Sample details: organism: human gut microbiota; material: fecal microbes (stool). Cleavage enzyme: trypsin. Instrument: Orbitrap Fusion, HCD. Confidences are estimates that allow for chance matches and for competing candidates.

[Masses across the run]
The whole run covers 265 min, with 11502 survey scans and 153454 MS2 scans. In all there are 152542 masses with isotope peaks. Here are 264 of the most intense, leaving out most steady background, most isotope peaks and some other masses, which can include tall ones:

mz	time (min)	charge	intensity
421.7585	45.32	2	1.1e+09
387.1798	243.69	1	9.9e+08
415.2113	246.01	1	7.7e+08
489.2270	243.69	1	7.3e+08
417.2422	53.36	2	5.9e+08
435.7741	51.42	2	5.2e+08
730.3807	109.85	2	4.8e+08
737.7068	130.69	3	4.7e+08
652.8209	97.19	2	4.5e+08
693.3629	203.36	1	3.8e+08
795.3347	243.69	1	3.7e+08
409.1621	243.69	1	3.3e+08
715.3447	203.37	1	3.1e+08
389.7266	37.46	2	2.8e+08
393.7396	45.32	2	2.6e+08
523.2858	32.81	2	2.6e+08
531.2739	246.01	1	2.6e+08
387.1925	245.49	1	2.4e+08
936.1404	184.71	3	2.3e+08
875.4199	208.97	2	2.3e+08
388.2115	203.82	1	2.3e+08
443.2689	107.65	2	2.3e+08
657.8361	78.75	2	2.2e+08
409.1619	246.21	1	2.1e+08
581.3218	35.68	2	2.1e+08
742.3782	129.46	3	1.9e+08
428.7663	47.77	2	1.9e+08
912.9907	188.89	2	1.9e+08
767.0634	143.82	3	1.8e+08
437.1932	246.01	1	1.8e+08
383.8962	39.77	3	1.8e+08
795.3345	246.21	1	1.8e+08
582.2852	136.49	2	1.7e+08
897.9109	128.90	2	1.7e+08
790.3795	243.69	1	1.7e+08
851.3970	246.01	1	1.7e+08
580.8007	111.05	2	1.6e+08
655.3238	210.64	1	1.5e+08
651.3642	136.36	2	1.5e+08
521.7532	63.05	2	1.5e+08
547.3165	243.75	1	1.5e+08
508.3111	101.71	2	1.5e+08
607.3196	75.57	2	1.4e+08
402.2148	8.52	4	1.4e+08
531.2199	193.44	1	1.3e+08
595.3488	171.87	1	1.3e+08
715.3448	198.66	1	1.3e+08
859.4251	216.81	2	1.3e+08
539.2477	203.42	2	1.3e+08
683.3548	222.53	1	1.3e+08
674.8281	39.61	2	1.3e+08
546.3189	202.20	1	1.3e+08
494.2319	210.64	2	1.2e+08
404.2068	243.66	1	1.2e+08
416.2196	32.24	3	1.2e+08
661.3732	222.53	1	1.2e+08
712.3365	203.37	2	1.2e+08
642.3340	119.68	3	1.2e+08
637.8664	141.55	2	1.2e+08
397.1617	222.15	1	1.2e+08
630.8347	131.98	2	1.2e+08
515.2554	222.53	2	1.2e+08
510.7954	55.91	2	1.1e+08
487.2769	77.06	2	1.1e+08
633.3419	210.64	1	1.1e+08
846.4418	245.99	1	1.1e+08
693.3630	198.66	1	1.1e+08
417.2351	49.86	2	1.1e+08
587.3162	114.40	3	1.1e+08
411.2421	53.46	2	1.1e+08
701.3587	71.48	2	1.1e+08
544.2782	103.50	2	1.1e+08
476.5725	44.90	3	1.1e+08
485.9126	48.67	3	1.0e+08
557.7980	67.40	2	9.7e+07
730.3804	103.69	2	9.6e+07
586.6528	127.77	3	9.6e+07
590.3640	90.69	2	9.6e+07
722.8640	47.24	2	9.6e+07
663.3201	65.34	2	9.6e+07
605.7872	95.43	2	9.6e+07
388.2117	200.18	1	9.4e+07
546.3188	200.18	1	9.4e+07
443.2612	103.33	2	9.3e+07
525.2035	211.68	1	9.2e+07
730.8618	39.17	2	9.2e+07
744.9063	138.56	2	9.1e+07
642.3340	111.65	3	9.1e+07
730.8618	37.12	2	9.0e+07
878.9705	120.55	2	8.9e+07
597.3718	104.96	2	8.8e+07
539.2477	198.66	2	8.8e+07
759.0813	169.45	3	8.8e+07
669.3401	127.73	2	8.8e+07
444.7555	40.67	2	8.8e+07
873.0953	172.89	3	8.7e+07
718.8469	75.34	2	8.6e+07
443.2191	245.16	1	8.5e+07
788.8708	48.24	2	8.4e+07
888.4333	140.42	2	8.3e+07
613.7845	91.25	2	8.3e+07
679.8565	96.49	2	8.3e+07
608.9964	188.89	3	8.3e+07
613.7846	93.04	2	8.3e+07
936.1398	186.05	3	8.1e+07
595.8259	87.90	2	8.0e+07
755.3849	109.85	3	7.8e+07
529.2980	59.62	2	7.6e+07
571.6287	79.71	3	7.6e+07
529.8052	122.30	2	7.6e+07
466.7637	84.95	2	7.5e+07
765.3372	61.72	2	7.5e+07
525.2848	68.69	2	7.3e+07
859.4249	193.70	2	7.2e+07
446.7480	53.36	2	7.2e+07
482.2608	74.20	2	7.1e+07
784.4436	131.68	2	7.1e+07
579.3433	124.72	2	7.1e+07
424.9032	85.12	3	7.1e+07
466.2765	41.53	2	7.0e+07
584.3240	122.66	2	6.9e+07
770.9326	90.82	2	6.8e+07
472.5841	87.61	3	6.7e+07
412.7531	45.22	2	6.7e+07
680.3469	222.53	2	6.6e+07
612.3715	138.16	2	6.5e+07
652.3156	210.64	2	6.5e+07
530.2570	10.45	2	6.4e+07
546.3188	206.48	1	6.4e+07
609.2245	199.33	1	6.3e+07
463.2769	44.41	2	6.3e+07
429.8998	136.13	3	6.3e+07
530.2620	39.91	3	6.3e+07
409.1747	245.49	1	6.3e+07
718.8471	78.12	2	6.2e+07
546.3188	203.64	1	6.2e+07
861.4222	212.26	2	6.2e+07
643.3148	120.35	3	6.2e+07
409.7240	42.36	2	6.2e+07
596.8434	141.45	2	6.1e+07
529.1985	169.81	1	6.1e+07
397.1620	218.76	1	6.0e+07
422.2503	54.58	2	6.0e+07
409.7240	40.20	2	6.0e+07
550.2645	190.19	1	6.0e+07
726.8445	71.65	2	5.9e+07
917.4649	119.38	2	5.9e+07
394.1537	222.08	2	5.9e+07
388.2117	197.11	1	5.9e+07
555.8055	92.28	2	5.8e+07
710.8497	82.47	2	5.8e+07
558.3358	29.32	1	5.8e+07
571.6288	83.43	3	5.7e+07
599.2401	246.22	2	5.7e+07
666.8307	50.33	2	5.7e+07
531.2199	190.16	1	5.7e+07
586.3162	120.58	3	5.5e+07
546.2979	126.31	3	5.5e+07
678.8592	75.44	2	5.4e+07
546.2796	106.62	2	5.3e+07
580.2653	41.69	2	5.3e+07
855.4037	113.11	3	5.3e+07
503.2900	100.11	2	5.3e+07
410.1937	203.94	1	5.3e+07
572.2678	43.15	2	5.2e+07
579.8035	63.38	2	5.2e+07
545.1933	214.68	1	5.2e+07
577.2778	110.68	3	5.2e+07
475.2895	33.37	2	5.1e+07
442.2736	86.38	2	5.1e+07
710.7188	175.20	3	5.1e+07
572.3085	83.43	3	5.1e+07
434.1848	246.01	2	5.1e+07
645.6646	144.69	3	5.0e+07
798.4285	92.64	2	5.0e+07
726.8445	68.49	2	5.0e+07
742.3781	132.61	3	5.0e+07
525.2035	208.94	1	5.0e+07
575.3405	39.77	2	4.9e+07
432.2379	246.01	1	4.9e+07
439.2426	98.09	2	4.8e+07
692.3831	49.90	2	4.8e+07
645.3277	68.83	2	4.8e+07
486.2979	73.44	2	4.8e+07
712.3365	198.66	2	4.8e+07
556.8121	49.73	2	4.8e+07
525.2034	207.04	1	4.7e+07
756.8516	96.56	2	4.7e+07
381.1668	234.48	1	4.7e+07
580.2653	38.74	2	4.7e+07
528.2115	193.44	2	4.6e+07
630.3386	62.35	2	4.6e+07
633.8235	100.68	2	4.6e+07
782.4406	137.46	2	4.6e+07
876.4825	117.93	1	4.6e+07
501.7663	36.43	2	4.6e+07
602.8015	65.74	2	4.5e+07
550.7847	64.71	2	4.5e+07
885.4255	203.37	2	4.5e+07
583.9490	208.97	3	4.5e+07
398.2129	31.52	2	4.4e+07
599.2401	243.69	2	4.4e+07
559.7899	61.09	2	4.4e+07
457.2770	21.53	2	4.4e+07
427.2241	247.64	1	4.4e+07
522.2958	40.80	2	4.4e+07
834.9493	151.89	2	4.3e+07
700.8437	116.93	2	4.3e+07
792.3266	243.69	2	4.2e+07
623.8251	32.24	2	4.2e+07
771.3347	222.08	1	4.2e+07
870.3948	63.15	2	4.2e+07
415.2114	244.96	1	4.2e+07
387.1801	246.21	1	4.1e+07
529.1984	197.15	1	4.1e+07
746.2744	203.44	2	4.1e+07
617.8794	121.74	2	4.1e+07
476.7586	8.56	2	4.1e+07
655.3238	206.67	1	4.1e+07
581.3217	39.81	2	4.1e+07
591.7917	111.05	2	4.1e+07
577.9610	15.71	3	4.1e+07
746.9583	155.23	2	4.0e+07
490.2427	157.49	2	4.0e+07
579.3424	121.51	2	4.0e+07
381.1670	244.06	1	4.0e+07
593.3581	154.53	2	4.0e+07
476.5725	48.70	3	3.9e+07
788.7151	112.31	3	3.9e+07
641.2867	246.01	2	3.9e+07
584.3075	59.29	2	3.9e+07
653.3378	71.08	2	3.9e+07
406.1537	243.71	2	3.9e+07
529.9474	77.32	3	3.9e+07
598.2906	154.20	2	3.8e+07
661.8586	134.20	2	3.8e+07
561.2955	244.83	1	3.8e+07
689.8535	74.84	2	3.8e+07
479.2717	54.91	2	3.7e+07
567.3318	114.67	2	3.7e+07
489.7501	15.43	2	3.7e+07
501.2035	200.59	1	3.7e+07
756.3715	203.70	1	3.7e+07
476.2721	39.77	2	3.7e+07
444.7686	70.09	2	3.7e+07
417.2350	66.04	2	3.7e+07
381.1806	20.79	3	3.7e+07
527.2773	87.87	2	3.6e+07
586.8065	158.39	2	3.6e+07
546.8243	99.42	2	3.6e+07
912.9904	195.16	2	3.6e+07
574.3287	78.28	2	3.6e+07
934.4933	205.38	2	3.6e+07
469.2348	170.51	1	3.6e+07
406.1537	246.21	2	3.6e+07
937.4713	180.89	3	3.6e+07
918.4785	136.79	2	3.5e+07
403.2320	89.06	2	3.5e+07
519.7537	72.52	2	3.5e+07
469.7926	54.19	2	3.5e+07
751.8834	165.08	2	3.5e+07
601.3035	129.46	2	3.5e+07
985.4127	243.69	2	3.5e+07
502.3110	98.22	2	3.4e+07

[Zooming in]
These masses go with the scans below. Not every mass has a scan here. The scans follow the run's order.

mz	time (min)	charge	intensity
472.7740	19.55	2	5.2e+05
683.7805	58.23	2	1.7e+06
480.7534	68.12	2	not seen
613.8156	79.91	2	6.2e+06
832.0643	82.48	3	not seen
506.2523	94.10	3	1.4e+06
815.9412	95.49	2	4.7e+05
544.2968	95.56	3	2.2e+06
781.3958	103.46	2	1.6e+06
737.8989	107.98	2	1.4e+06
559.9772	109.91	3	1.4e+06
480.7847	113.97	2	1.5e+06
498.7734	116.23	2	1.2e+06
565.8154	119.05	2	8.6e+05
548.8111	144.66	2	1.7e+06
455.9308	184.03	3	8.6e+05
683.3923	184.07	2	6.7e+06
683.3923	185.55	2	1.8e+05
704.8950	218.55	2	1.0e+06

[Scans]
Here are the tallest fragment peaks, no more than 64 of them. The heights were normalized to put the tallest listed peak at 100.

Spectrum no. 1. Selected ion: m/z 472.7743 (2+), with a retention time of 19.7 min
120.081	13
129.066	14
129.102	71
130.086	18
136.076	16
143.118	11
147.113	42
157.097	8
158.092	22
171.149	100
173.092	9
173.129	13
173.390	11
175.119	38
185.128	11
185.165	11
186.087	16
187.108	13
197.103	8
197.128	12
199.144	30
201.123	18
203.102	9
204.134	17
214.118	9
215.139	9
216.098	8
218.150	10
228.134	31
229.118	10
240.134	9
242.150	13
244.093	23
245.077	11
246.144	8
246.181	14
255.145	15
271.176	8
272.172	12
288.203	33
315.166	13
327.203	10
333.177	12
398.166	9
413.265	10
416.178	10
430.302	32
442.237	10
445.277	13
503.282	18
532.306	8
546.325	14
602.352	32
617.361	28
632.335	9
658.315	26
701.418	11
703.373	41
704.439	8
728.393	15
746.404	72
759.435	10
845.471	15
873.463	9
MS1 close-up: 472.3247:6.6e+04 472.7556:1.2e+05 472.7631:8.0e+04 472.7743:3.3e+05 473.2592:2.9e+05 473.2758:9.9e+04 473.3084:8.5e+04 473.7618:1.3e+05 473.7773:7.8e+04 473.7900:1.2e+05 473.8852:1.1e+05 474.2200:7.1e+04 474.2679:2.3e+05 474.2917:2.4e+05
Proposed peptides:
1) VVEATNIAK - near certain, 99%
Annotated peaks:
147.113  y_1
218.150  y_2
445.277  y_4
546.325  y_5
617.361  y_6
746.404  y_7
845.471  y_8
199.144  b_2
129.102  y_1-18
130.086  y_1-17
201.123  y_2-17
728.393  y_7-18
171.149  a_2
416.178  internal-EATN

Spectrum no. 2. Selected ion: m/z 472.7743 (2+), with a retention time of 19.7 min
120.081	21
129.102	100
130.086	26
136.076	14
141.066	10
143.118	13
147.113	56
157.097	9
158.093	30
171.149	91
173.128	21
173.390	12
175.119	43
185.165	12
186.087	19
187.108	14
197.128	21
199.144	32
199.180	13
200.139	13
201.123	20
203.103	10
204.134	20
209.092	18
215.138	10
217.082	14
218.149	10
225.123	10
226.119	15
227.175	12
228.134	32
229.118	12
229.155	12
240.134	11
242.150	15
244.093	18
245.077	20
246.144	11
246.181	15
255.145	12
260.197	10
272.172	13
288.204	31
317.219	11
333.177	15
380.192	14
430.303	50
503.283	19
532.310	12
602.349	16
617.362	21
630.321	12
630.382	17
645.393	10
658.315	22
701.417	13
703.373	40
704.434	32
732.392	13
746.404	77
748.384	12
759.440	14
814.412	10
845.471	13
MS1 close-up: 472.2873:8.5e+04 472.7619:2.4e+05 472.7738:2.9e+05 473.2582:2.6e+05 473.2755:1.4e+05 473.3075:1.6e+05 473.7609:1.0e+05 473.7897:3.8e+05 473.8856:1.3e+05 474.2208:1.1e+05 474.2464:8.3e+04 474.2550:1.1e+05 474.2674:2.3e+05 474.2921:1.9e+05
The same precursor as scan 1 and at about the same time. The peaks in common include scan 1's b_2, y_1, y_2, y_6, y_7 and y_8.
Proposed peptides:
1) VVEATNIAK - near certain, 99%
Annotated peaks:
147.113  y_1
218.149  y_2
617.362  y_6
746.404  y_7
845.471  y_8
199.144  b_2
129.102  y_1-18
130.086  y_1-17
200.139  y_2-18
201.123  y_2-17
171.149  a_2

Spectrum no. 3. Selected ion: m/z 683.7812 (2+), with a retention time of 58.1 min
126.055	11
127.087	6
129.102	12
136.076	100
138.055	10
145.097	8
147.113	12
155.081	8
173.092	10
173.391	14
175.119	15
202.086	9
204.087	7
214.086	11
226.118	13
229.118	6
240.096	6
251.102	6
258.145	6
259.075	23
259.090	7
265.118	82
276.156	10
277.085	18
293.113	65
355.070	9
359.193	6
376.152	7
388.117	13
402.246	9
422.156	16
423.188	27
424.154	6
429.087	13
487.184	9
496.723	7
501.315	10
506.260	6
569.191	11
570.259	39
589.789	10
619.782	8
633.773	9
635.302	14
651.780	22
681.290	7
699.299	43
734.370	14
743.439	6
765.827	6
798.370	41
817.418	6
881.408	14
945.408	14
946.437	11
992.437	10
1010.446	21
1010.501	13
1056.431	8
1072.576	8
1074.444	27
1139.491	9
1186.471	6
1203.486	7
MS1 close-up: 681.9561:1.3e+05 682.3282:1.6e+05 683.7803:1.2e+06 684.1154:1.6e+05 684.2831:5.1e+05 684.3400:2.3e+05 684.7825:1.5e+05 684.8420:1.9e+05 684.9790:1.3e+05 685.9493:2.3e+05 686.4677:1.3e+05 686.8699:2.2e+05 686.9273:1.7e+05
Proposed peptides:
1) YEEM[+15.9949]VEYMEK - near certain, 99%
Annotated peaks:
147.113  y_1
276.156  y_2
570.259  y_4
699.299  y_5
798.370  y_6
945.408  y_7
1074.444  y_8
1203.486  y_9
293.113  b_2
422.156  b_3
569.191  b_4
129.102  y_1-18
258.145  y_2-18
681.290  y_5-18
881.408  y_7-64
1010.446  y_8-64
1056.431  y_8-18
1139.491  y_9-64
1186.471  y_9-17
265.118  a_2
651.780  p-64^2
229.118  internal-VE
259.075  internal-EM[+15.9949]-18
259.090  internal-EE
277.085  internal-EM[+15.9949]
376.152  internal-EM[+15.9949]V
424.154  internal-EYM
136.076  immonium Y

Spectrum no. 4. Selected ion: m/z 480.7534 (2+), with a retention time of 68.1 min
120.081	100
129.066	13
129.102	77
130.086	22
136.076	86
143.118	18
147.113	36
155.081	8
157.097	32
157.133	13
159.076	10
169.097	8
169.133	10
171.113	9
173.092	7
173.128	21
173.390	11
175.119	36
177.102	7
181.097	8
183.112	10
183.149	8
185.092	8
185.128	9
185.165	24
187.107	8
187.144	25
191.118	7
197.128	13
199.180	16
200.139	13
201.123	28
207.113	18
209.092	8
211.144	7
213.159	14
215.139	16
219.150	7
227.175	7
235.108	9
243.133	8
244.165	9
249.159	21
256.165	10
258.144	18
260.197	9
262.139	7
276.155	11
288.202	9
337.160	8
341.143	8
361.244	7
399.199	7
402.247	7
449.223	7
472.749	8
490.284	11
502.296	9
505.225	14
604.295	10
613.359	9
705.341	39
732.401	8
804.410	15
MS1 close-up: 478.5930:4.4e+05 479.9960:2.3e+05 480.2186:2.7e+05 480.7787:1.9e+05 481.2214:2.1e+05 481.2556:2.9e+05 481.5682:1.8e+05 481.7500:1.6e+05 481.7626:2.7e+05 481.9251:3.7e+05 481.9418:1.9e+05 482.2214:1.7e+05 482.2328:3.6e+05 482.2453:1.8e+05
Proposed peptides:
1) [+43.0058]-LVTVNDEK - very likely, 90%
Annotated peaks:
147.113  y_1
276.155  y_2
505.225  y_4
604.295  y_5
705.341  y_6
804.410  y_7
157.097  b_1
256.165  b_2
130.086  y_1-17
258.144  y_2-18
129.102  a_1

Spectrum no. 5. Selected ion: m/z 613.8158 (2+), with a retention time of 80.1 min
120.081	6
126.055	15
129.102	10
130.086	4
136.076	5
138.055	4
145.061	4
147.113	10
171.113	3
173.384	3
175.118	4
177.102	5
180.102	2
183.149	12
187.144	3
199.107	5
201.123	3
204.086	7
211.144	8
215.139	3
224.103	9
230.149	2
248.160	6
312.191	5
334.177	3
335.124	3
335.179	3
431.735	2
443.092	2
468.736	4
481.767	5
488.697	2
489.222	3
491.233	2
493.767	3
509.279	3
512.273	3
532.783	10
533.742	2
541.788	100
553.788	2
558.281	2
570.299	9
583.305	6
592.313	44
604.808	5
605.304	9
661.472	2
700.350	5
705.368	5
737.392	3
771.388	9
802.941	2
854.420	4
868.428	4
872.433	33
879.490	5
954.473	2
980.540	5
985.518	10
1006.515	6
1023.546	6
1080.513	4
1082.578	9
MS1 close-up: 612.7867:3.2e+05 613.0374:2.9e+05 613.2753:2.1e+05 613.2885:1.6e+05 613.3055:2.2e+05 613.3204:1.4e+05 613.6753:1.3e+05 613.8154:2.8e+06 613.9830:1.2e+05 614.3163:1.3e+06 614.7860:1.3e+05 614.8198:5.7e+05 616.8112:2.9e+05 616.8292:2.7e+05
Proposed peptides: unidentified

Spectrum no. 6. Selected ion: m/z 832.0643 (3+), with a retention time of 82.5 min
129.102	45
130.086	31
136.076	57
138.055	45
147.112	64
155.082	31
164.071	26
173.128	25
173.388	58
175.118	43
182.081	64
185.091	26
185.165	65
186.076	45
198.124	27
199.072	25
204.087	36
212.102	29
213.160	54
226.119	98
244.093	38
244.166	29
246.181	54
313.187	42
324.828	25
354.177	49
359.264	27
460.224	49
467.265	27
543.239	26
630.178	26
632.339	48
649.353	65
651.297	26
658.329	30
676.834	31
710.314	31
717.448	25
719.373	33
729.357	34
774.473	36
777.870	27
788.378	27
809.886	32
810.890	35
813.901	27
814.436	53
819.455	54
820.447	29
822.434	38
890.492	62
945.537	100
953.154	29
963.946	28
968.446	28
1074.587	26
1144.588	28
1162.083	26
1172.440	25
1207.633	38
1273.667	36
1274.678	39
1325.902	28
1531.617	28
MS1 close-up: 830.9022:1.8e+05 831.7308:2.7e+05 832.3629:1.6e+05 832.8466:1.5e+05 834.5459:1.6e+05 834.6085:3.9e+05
Proposed peptides:
1) IAQM[+15.9949]PTADGSETNSENGGSSLAIVK isolated at M+1 - very likely, 90%
Annotated peaks:
147.112  y_1
246.181  y_2
359.264  y_3
717.448  y_7
774.473  y_8
945.537  y_10
1074.587  y_11
313.187  b_3
460.224  b_4
658.329  b_6
729.357  b_7
129.102  y_1-18
130.086  y_1-17
1144.588  y_12-17
788.378  y_16-17^2
1531.617  b_15-17
244.093  internal-ADG

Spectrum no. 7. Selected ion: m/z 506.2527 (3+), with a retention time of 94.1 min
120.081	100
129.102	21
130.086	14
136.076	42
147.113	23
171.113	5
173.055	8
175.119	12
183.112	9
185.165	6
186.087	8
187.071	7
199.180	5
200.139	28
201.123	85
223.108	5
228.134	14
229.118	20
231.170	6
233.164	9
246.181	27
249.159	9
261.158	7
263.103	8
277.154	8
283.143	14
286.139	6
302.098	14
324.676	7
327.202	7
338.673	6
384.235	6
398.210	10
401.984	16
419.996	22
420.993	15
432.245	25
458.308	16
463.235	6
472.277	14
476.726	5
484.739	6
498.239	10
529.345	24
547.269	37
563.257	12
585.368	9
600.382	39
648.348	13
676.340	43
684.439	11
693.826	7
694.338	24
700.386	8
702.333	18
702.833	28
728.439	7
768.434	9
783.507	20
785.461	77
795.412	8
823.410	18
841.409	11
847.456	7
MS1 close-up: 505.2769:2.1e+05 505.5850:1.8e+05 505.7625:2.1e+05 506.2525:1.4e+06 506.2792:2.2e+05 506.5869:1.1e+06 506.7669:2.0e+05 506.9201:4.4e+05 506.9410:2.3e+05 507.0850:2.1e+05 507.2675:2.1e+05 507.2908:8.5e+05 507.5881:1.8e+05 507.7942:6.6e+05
Proposed peptides:
1) LNRYEFFDGEVK - near certain, 99%
Annotated peaks:
147.113  y_1
246.181  y_2
432.245  y_4
547.269  y_5
694.338  y_6
841.409  y_7
702.333  y_11^2
228.134  b_2
384.235  b_3
676.340  b_5
338.673  b_5^2
823.410  b_6
129.102  y_1-18
130.086  y_1-17
476.726  y_8-18^2
693.826  y_11-17^2
563.257  b_9-17^2
200.139  a_2
648.348  a_5
795.412  a_6
173.055  internal-DG
187.071  internal-GE
201.123  internal-EV-28
229.118  internal-EV
263.103  internal-FD
286.139  internal-GEV
302.098  internal-DGE
120.081  immonium F
136.076  immonium Y
702.833  y_11^2 M+1

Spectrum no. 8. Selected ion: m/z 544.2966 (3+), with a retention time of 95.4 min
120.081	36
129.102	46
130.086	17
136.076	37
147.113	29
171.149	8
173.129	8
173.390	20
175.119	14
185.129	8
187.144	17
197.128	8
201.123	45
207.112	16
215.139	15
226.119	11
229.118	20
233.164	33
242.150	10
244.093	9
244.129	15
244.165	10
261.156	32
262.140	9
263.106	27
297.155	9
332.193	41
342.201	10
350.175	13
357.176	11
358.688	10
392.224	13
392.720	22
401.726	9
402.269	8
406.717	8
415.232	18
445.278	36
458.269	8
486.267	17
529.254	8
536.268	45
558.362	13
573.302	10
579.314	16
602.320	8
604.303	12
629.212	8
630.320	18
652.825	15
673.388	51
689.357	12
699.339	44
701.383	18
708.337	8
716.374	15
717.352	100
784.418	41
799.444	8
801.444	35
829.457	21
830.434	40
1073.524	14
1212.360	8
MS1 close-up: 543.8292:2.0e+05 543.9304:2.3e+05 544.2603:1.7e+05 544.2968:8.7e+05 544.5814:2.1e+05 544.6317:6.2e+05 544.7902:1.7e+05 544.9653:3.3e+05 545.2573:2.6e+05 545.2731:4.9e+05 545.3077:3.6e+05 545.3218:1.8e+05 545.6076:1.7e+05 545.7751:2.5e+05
Proposed peptides:
1) SRIESGSLQDLIANK - near certain, 99%
Annotated peaks:
147.113  y_1
261.156  y_2
332.193  y_3
445.278  y_4
558.362  y_5
673.388  y_6
801.444  y_7
486.267  b_4
573.302  b_5
630.320  b_6
717.352  b_7
830.434  b_8
1073.524  b_10
129.102  y_1-18
130.086  y_1-17
244.129  y_2-17
784.418  y_7-17
392.224  y_7-18^2
699.339  b_7-18
350.175  b_7-18^2
406.717  b_8-18^2
458.269  a_4
689.357  a_7
173.129  internal-SL-28
185.129  internal-IA
201.123  internal-SL
229.118  internal-DL
242.150  internal-LQ
244.093  internal-QD
342.201  internal-DLI
357.176  internal-LQD

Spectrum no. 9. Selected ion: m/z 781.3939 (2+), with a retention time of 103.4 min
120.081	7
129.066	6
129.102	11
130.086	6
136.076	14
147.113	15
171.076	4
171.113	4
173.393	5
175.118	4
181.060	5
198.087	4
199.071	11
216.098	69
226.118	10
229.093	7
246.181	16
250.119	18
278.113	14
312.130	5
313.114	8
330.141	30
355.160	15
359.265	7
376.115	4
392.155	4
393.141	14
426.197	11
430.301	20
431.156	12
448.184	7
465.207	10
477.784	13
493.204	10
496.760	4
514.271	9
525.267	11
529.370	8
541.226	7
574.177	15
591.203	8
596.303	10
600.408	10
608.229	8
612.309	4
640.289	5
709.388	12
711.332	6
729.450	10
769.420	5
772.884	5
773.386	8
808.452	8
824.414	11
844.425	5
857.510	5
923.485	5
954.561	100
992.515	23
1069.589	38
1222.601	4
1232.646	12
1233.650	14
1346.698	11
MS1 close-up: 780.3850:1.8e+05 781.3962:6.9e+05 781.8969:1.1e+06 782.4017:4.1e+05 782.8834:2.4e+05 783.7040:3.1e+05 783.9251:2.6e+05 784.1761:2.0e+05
Proposed peptides:
1) TNNYDPQEAVALVK - near certain, 99%
Annotated peaks:
147.113  y_1
246.181  y_2
359.265  y_3
430.301  y_4
529.370  y_5
600.408  y_6
729.450  y_7
857.510  y_8
954.561  y_9
477.784  y_9^2
1069.589  y_10
1232.646  y_11
1346.698  y_12
216.098  b_2
330.141  b_3
493.204  b_4
608.229  b_5
129.102  y_1-18
130.086  y_1-17
198.087  b_2-18
199.071  b_2-17
312.130  b_3-18
313.114  b_3-17
591.203  b_5-17
465.207  a_4
772.884  p-17^2
171.113  internal-AV
226.118  internal-PQ
229.093  internal-NN
250.119  internal-NY-28
278.113  internal-NY
355.160  internal-PQE
392.155  internal-NNY
393.141  internal-NYD
426.197  internal-PQEA
525.267  internal-PQEAV
596.303  internal-PQEAVA
136.076  immonium Y
773.386  p-17^2 M+1
1233.650  y_11 M+1

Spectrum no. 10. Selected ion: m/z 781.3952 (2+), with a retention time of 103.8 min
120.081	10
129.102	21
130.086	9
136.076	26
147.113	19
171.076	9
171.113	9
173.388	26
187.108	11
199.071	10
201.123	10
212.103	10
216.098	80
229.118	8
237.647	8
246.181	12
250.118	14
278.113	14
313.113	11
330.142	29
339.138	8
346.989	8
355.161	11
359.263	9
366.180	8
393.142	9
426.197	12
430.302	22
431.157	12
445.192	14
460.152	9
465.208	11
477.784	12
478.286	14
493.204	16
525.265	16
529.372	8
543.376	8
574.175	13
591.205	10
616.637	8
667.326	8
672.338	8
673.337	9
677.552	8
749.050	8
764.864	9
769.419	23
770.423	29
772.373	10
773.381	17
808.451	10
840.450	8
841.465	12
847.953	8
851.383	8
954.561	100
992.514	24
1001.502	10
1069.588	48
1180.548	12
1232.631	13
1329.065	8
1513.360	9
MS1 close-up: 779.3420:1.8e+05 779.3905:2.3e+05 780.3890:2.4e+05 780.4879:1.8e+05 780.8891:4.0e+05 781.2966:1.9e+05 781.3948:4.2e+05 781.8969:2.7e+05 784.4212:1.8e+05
The same precursor as scan 9 and at about the same time. Recurring here: scan 9's y_1, y_2, y_3, y_4, y_5, y_9, y_9^2 and y_10.
Proposed peptides:
1) TNNYDPQEAVALVK - near certain, 99%
Annotated peaks:
147.113  y_1
246.181  y_2
359.263  y_3
430.302  y_4
529.372  y_5
954.561  y_9
477.784  y_9^2
1069.588  y_10
216.098  b_2
330.142  b_3
493.204  b_4
129.102  y_1-18
130.086  y_1-17
199.071  b_2-17
313.113  b_3-17
591.205  b_5-17
465.208  a_4
171.113  internal-AV
250.118  internal-NY-28
278.113  internal-NY
355.161  internal-PQE
393.142  internal-NYD
426.197  internal-PQEA
525.265  internal-PQEAV
136.076  immonium Y

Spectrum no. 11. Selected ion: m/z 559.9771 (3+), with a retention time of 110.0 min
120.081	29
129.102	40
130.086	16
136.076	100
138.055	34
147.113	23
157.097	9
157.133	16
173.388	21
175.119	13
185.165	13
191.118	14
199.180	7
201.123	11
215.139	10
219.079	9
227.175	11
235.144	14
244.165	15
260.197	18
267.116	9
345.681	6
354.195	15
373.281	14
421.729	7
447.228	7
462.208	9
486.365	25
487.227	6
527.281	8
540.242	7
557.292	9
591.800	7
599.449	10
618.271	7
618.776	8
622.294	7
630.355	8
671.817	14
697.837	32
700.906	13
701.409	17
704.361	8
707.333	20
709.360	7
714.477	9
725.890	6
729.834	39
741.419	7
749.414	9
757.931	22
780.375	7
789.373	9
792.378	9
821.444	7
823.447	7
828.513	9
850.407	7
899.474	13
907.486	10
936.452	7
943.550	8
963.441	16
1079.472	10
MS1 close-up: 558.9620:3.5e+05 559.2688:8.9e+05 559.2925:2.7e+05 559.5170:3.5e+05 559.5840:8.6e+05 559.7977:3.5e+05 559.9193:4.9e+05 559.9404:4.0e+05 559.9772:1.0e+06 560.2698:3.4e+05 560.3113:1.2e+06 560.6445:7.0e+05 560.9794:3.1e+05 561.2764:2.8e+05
Proposed peptides:
1) YNSRTLDNDILLIK - near certain, 99%
Annotated peaks:
147.113  y_1
260.197  y_2
373.281  y_3
486.365  y_4
599.449  y_5
714.477  y_6
828.513  y_7
943.550  y_8
700.906  y_12^2
757.931  y_13^2
622.294  b_5
850.407  b_7
1079.472  b_9
540.242  b_9^2
129.102  y_1-18
130.086  y_1-17
749.414  y_13-17^2
136.076  immonium Y
701.409  y_12^2 M+1

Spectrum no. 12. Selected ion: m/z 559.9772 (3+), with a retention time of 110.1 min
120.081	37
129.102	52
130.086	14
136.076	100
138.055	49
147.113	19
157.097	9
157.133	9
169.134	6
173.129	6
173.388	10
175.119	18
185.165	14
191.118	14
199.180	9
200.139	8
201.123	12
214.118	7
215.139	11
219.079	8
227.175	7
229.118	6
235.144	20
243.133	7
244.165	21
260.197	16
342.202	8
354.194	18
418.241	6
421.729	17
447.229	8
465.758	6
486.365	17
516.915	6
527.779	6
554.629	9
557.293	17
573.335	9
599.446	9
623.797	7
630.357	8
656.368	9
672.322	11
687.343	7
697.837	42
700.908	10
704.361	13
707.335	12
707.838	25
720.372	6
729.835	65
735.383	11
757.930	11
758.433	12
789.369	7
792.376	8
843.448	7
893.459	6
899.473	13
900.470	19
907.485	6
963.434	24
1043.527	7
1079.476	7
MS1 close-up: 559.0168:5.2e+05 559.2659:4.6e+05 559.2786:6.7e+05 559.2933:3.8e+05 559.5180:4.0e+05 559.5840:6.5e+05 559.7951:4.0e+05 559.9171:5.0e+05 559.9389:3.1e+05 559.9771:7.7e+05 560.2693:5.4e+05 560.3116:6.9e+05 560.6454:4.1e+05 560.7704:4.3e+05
Same precursor as scan 11 and at about the same time. Shared peaks include that scan's b_9, y_1, y_2, y_4, y_5, y_12^2 and y_13^2.
Proposed peptides:
1) YNSRTLDNDILLIK - near certain, 99%
Annotated peaks:
147.113  y_1
260.197  y_2
486.365  y_4
599.446  y_5
700.908  y_12^2
757.930  y_13^2
735.383  b_6
1079.476  b_9
129.102  y_1-18
130.086  y_1-17
342.202  internal-DIL
136.076  immonium Y
758.433  y_13^2 M+1

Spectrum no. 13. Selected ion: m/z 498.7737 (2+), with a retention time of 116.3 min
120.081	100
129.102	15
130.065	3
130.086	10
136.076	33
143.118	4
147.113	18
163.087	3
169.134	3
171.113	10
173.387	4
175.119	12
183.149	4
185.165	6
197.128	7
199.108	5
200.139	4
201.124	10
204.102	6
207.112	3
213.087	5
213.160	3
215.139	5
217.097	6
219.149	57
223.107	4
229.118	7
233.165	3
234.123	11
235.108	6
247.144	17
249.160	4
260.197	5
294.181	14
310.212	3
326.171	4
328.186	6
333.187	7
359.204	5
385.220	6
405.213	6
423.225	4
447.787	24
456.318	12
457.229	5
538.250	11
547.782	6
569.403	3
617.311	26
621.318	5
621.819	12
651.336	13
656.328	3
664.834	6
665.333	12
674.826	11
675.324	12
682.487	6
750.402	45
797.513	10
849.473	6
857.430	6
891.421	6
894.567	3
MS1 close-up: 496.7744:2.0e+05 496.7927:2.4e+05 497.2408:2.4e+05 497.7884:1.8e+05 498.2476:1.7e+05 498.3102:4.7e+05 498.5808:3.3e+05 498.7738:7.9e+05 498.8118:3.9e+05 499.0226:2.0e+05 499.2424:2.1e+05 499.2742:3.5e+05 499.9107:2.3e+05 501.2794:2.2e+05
Proposed peptides:
1) FVVIDEFK - near certain, 99%
Annotated peaks:
147.113  y_1
294.181  y_2
423.225  y_3
538.250  y_4
651.336  y_5
326.171  y_5^2
750.402  y_6
849.473  y_7
247.144  b_2
129.102  y_1-18
130.086  y_1-17
405.213  y_3-18
219.149  a_2
185.165  internal-VI-28
201.124  internal-ID-28
213.160  internal-VI
229.118  internal-ID
328.186  internal-VID
457.229  internal-VIDE
120.081  immonium F

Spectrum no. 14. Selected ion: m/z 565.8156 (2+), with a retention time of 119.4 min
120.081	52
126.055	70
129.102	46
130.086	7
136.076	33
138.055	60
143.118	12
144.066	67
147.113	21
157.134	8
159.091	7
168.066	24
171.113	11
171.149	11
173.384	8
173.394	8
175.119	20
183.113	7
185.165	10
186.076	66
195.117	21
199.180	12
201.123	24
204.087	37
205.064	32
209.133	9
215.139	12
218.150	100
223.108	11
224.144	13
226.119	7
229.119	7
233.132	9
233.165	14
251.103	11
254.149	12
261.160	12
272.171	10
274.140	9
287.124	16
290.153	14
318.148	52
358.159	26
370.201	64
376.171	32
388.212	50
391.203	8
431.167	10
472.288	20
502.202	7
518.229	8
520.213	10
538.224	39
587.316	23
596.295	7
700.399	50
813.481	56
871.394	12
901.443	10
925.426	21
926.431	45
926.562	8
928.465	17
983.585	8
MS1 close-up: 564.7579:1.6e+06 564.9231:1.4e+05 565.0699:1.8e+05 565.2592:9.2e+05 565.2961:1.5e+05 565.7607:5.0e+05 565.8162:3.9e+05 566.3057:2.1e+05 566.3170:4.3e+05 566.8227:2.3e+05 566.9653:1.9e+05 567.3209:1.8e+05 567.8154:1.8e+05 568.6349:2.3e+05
Proposed peptides:
1) M[+15.9949]GLILDLSPR - toss-up, 50%
2) M[+15.9949]GLILDISPR - toss-up, 50%
These differ only by I and L, which have the same mass.
Annotated peaks (top candidate):
175.119  y_1
272.171  y_2
472.288  y_4
587.316  y_5
700.399  y_6
813.481  y_7
926.562  y_8
983.585  y_9
205.064  b_2
318.148  b_3
254.149  b_3-64
290.153  a_3

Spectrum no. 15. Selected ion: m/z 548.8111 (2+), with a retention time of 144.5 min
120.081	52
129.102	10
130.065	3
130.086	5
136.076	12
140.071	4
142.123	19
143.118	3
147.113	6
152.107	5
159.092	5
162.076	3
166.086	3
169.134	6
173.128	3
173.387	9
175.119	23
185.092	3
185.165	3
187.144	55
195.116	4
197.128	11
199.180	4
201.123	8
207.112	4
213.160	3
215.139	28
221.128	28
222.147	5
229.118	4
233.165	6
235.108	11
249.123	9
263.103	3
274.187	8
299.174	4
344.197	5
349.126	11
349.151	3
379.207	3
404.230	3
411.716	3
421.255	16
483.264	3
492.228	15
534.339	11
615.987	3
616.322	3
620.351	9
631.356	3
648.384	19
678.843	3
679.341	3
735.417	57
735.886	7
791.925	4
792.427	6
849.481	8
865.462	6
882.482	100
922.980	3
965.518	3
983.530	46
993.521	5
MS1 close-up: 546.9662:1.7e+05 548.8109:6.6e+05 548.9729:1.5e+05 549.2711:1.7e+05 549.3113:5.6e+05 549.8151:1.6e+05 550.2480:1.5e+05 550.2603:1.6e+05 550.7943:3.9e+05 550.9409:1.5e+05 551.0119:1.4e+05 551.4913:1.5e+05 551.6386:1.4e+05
Proposed peptides:
1) ITFSNLFVR - near certain, 99%
Annotated peaks:
175.119  y_1
274.187  y_2
421.255  y_3
534.339  y_4
648.384  y_5
735.417  y_6
882.482  y_7
983.530  y_8
215.139  b_2
404.230  y_3-17
631.356  y_5-17
865.462  y_7-17
965.518  y_8-18
483.264  y_8-18^2
197.128  b_2-18
344.197  b_3-18
187.144  a_2
207.112  internal-FS-28
221.128  internal-TF-28
235.108  internal-FS
249.123  internal-TF
349.151  internal-FSN
120.081  immonium F

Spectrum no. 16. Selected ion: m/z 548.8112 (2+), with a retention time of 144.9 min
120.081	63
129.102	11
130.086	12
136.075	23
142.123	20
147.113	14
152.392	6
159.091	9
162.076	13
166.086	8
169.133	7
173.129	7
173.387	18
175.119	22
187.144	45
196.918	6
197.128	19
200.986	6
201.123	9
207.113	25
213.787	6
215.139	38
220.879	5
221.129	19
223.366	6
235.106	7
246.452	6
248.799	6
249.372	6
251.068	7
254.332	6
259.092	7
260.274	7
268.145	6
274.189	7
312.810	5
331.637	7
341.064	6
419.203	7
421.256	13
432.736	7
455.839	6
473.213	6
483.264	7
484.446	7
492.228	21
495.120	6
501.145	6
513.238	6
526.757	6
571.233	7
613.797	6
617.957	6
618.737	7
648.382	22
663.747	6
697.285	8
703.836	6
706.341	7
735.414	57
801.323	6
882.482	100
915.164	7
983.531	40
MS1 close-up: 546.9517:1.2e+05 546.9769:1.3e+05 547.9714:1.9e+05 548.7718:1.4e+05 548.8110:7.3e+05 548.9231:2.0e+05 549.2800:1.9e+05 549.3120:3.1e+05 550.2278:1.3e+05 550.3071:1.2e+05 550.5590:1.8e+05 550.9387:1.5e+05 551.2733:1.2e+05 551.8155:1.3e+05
The same precursor as scan 15 and at about the same time. Shared peaks include that scan's b_2, y_1, y_2, y_3, y_5, y_6, y_7 and y_8.
Proposed peptides:
1) ITFSNLFVR - near certain, 99%
Annotated peaks:
175.119  y_1
274.189  y_2
421.256  y_3
648.382  y_5
735.414  y_6
882.482  y_7
983.531  y_8
215.139  b_2
432.736  y_7-18^2
483.264  y_8-18^2
197.128  b_2-18
187.144  a_2
207.113  internal-FS-28
235.106  internal-FS
120.081  immonium F

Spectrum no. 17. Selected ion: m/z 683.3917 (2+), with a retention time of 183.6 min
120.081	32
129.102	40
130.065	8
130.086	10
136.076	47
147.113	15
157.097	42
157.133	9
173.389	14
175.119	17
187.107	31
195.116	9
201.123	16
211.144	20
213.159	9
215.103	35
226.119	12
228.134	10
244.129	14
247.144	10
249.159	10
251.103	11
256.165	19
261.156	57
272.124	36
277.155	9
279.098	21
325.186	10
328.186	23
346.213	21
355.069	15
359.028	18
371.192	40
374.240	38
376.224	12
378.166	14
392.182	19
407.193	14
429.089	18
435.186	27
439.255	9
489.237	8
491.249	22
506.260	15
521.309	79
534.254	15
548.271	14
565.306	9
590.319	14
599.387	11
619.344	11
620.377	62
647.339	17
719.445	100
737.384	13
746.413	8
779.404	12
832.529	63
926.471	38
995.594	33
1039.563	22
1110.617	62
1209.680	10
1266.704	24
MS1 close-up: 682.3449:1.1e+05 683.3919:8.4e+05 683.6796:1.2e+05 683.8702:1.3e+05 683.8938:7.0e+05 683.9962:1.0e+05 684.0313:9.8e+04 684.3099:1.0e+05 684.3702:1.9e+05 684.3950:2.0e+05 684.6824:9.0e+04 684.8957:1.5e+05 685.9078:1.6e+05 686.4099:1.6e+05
Proposed peptides:
1) VGVDYIVVFLNK - near certain, 99%
Annotated peaks:
147.113  y_1
261.156  y_2
374.240  y_3
521.309  y_4
620.377  y_5
719.445  y_6
832.529  y_7
995.594  y_8
1110.617  y_9
1209.680  y_10
1266.704  y_11
157.097  b_2
256.165  b_3
371.192  b_4
534.254  b_5
647.339  b_6
746.413  b_7
130.086  y_1-17
244.129  y_2-17
129.102  a_2
506.260  a_5
619.344  a_6
187.107  internal-VD-28
213.159  internal-IV
215.103  internal-VD
228.134  internal-LN
247.144  internal-VF
249.159  internal-YI-28
251.103  internal-DY-28
272.124  internal-GVD
277.155  internal-YI
279.098  internal-DY
346.213  internal-VVF
376.224  internal-YIV
378.166  internal-VDY
392.182  internal-DYI
435.186  internal-GVDY
491.249  internal-VDYI
120.081  immonium F
136.076  immonium Y

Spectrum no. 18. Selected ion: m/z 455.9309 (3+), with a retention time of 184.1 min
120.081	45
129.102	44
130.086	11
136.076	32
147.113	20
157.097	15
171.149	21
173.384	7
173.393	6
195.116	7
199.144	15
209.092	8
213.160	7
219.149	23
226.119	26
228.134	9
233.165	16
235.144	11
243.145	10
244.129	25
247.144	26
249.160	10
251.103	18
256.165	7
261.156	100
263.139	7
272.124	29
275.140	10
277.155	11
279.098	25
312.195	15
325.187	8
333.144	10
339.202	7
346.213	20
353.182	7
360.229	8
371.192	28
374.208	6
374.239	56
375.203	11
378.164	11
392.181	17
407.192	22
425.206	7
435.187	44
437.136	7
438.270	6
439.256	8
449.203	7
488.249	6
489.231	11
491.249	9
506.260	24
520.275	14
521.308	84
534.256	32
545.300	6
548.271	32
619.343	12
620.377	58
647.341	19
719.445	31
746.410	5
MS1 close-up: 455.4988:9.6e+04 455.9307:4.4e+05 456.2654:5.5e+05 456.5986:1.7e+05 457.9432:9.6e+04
The same neutral mass as scan 17, at another charge and at about the same time. The peaks in common include that scan's b_6, b_7, y_1, y_2, y_3, y_4, y_5 and y_6.
Proposed peptides:
1) VGVDYIVVFLNK - near certain, 99%
Annotated peaks:
147.113  y_1
261.156  y_2
374.239  y_3
521.308  y_4
620.377  y_5
719.445  y_6
360.229  y_6^2
157.097  b_2
256.165  b_3
371.192  b_4
534.256  b_5
647.341  b_6
746.410  b_7
130.086  y_1-17
243.145  y_2-18
244.129  y_2-17
353.182  b_4-18
129.102  a_2
506.260  a_5
619.343  a_6
171.149  internal-VV-28
199.144  internal-VV
213.160  internal-IV
219.149  internal-VF-28
228.134  internal-LN
247.144  internal-VF
249.160  internal-YI-28
251.103  internal-DY-28
272.124  internal-GVD
277.155  internal-YI
279.098  internal-DY
346.213  internal-VVF
375.203  internal-FLN
378.164  internal-VDY
392.181  internal-DYI
435.187  internal-GVDY
491.249  internal-VDYI
120.081  immonium F
136.076  immonium Y

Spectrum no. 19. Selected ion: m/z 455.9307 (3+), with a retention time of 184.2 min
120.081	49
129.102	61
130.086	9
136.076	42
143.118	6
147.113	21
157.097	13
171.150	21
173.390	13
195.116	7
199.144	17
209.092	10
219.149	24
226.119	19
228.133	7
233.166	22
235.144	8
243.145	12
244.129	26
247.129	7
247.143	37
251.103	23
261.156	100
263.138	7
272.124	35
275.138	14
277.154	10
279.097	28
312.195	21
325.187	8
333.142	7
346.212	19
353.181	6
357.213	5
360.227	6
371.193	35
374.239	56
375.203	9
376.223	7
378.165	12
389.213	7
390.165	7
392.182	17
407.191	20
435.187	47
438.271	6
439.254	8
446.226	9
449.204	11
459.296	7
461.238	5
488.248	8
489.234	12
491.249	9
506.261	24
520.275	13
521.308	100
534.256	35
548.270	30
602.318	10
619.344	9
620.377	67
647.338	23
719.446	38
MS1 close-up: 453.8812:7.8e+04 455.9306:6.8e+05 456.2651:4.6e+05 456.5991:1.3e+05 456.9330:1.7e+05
The same precursor as scan 18 and at about the same time. The peaks in common include scan 18's b_6, y_1, y_2, y_3, y_4, y_5, y_6 and y_6^2.
Proposed peptides:
1) VGVDYIVVFLNK - near certain, 99%
Annotated peaks:
147.113  y_1
261.156  y_2
374.239  y_3
521.308  y_4
620.377  y_5
719.446  y_6
360.227  y_6^2
157.097  b_2
371.193  b_4
534.256  b_5
647.338  b_6
130.086  y_1-17
243.145  y_2-18
244.129  y_2-17
357.213  y_3-17
353.181  b_4-18
129.102  a_2
506.261  a_5
619.344  a_6
171.150  internal-VV-28
199.144  internal-VV
219.149  internal-VF-28
228.133  internal-LN
247.143  internal-VF
251.103  internal-DY-28
272.124  internal-GVD
277.154  internal-YI
279.097  internal-DY
346.212  internal-VVF
375.203  internal-FLN
376.223  internal-YIV
378.165  internal-VDY
392.182  internal-DYI
435.187  internal-GVDY
459.296  internal-IVVF
491.249  internal-VDYI
120.081  immonium F
136.076  immonium Y

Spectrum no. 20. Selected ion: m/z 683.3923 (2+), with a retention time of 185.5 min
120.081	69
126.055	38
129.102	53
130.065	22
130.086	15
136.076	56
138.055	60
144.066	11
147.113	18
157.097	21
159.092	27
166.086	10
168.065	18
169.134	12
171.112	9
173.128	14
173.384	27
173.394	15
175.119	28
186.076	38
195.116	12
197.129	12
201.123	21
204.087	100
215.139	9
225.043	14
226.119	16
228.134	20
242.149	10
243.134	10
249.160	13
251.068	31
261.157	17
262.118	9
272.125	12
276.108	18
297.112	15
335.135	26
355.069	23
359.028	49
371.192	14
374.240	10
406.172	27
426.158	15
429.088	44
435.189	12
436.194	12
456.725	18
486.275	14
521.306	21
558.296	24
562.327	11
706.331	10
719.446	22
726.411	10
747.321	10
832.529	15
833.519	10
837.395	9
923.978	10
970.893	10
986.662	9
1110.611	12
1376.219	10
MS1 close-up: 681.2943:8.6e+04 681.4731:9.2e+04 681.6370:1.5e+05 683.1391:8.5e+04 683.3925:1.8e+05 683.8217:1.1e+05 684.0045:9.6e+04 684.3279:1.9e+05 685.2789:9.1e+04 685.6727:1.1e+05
The same neutral mass as scan 19, at another charge. The peaks in common include that scan's b_2, b_4, y_1, y_2, y_3, y_4 and y_6.
Proposed peptides:
1) VGVDYIVVFLNK - near certain, 99%
Annotated peaks:
147.113  y_1
261.157  y_2
374.240  y_3
521.306  y_4
719.446  y_6
832.529  y_7
1110.611  y_9
157.097  b_2
371.192  b_4
130.086  y_1-17
129.102  a_2
272.125  internal-GVD
435.189  internal-GVDY
120.081  immonium F
136.076  immonium Y

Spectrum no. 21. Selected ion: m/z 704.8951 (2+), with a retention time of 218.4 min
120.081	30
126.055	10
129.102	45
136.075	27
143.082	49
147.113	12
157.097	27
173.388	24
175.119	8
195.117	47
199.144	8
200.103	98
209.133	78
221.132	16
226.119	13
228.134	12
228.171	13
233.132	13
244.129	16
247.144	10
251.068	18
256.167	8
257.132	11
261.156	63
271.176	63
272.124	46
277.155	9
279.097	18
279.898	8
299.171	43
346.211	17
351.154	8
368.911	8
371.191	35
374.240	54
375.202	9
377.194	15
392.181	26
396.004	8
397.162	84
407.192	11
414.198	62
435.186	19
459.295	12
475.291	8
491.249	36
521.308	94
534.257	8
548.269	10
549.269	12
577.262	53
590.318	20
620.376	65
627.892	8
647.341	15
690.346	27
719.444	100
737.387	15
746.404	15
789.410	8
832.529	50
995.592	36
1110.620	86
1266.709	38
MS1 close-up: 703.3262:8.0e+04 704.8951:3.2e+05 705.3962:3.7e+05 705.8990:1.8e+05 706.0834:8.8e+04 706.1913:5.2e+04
Relative to scan 18, the neutral mass is about 43.00 Da heavier. Shared peaks include scan 18's y_1, y_2, y_3, y_4, y_5 and y_6. Moved by the same mass: that scan's b_2 to 200.103, b_3 to 299.171, b_4 to 414.198, b_5 to 577.262, b_6 to 690.346.
Proposed peptides:
1) [+43.0058]-VGVDYIVVFLNK - very likely, 90%
Annotated peaks:
147.113  y_1
261.156  y_2
374.240  y_3
521.308  y_4
620.376  y_5
719.444  y_6
832.529  y_7
995.592  y_8
1110.620  y_9
1266.709  y_11
143.082  b_1
200.103  b_2
299.171  b_3
414.198  b_4
577.262  b_5
690.346  b_6
789.410  b_7
129.102  y_1-18
244.129  y_2-17
271.176  a_3
549.269  a_5
157.097  internal-GV
199.144  internal-VV
228.134  internal-LN
247.144  internal-VF
272.124  internal-GVD
277.155  internal-YI
279.097  internal-DY
346.211  internal-VVF
375.202  internal-FLN
392.181  internal-DYI
435.186  internal-GVDY
459.295  internal-IVVF
475.291  internal-YIVV
491.249  internal-VDYI
120.081  immonium F
136.075  immonium Y

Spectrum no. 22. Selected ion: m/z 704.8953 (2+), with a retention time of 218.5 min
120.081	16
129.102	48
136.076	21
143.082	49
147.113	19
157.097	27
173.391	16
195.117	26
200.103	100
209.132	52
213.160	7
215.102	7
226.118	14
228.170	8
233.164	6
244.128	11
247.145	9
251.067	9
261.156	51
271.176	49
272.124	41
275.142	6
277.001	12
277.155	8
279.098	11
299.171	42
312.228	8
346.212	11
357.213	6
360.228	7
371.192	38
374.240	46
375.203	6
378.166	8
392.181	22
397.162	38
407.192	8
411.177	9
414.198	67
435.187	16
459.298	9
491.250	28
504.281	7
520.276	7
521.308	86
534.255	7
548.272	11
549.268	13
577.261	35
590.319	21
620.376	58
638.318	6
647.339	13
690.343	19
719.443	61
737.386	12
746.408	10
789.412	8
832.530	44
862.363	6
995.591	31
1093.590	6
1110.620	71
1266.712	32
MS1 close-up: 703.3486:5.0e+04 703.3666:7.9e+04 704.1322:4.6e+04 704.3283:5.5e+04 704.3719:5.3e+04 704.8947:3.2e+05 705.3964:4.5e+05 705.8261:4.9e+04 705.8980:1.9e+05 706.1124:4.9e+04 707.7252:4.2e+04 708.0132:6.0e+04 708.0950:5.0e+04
The same precursor as scan 21 and at about the same time. Recurring here: scan 21's y_3, y_4, y_5, y_6, y_7, y_8, y_9 and y_11.
Proposed peptides:
1) [+43.0058]-VGVDYIVVFLNK - very likely, 90%
Annotated peaks:
147.113  y_1
261.156  y_2
374.240  y_3
521.308  y_4
620.376  y_5
719.443  y_6
360.228  y_6^2
832.530  y_7
995.591  y_8
1110.620  y_9
1266.712  y_11
143.082  b_1
200.103  b_2
299.171  b_3
414.198  b_4
577.261  b_5
690.343  b_6
789.412  b_7
129.102  y_1-18
244.128  y_2-17
357.213  y_3-17
504.281  y_4-17
1093.590  y_9-17
271.176  a_3
549.268  a_5
157.097  internal-GV
213.160  internal-IV
215.102  internal-VD
247.145  internal-VF
272.124  internal-GVD
277.155  internal-YI
279.098  internal-DY
312.228  internal-IVV
346.212  internal-VVF
375.203  internal-FLN
378.166  internal-VDY
392.181  internal-DYI
435.187  internal-GVDY
459.298  internal-IVVF
491.250  internal-VDYI
120.081  immonium F
136.076  immonium Y

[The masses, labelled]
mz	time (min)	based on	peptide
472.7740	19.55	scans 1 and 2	VVEATNIAK
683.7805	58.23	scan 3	YEEM[+15.9949]VEYMEK
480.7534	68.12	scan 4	[+43.0058]-LVTVNDEK
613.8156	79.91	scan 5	unassigned
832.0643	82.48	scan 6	IAQM[+15.9949]PTADGSETNSENGGSSLAIVK isolated at M+1
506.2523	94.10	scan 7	LNRYEFFDGEVK
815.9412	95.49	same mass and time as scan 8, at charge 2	SRIESGSLQDLIANK
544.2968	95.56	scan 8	SRIESGSLQDLIANK
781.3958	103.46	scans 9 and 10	TNNYDPQEAVALVK
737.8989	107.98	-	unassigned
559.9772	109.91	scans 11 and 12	YNSRTLDNDILLIK
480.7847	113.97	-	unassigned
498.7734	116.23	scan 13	FVVIDEFK
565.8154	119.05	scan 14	M[+15.9949]GLILDLSPR (I or L uncertain)
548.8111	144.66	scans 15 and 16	ITFSNLFVR
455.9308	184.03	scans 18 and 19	VGVDYIVVFLNK
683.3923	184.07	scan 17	VGVDYIVVFLNK
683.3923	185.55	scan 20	VGVDYIVVFLNK
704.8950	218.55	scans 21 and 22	[+43.0058]-VGVDYIVVFLNK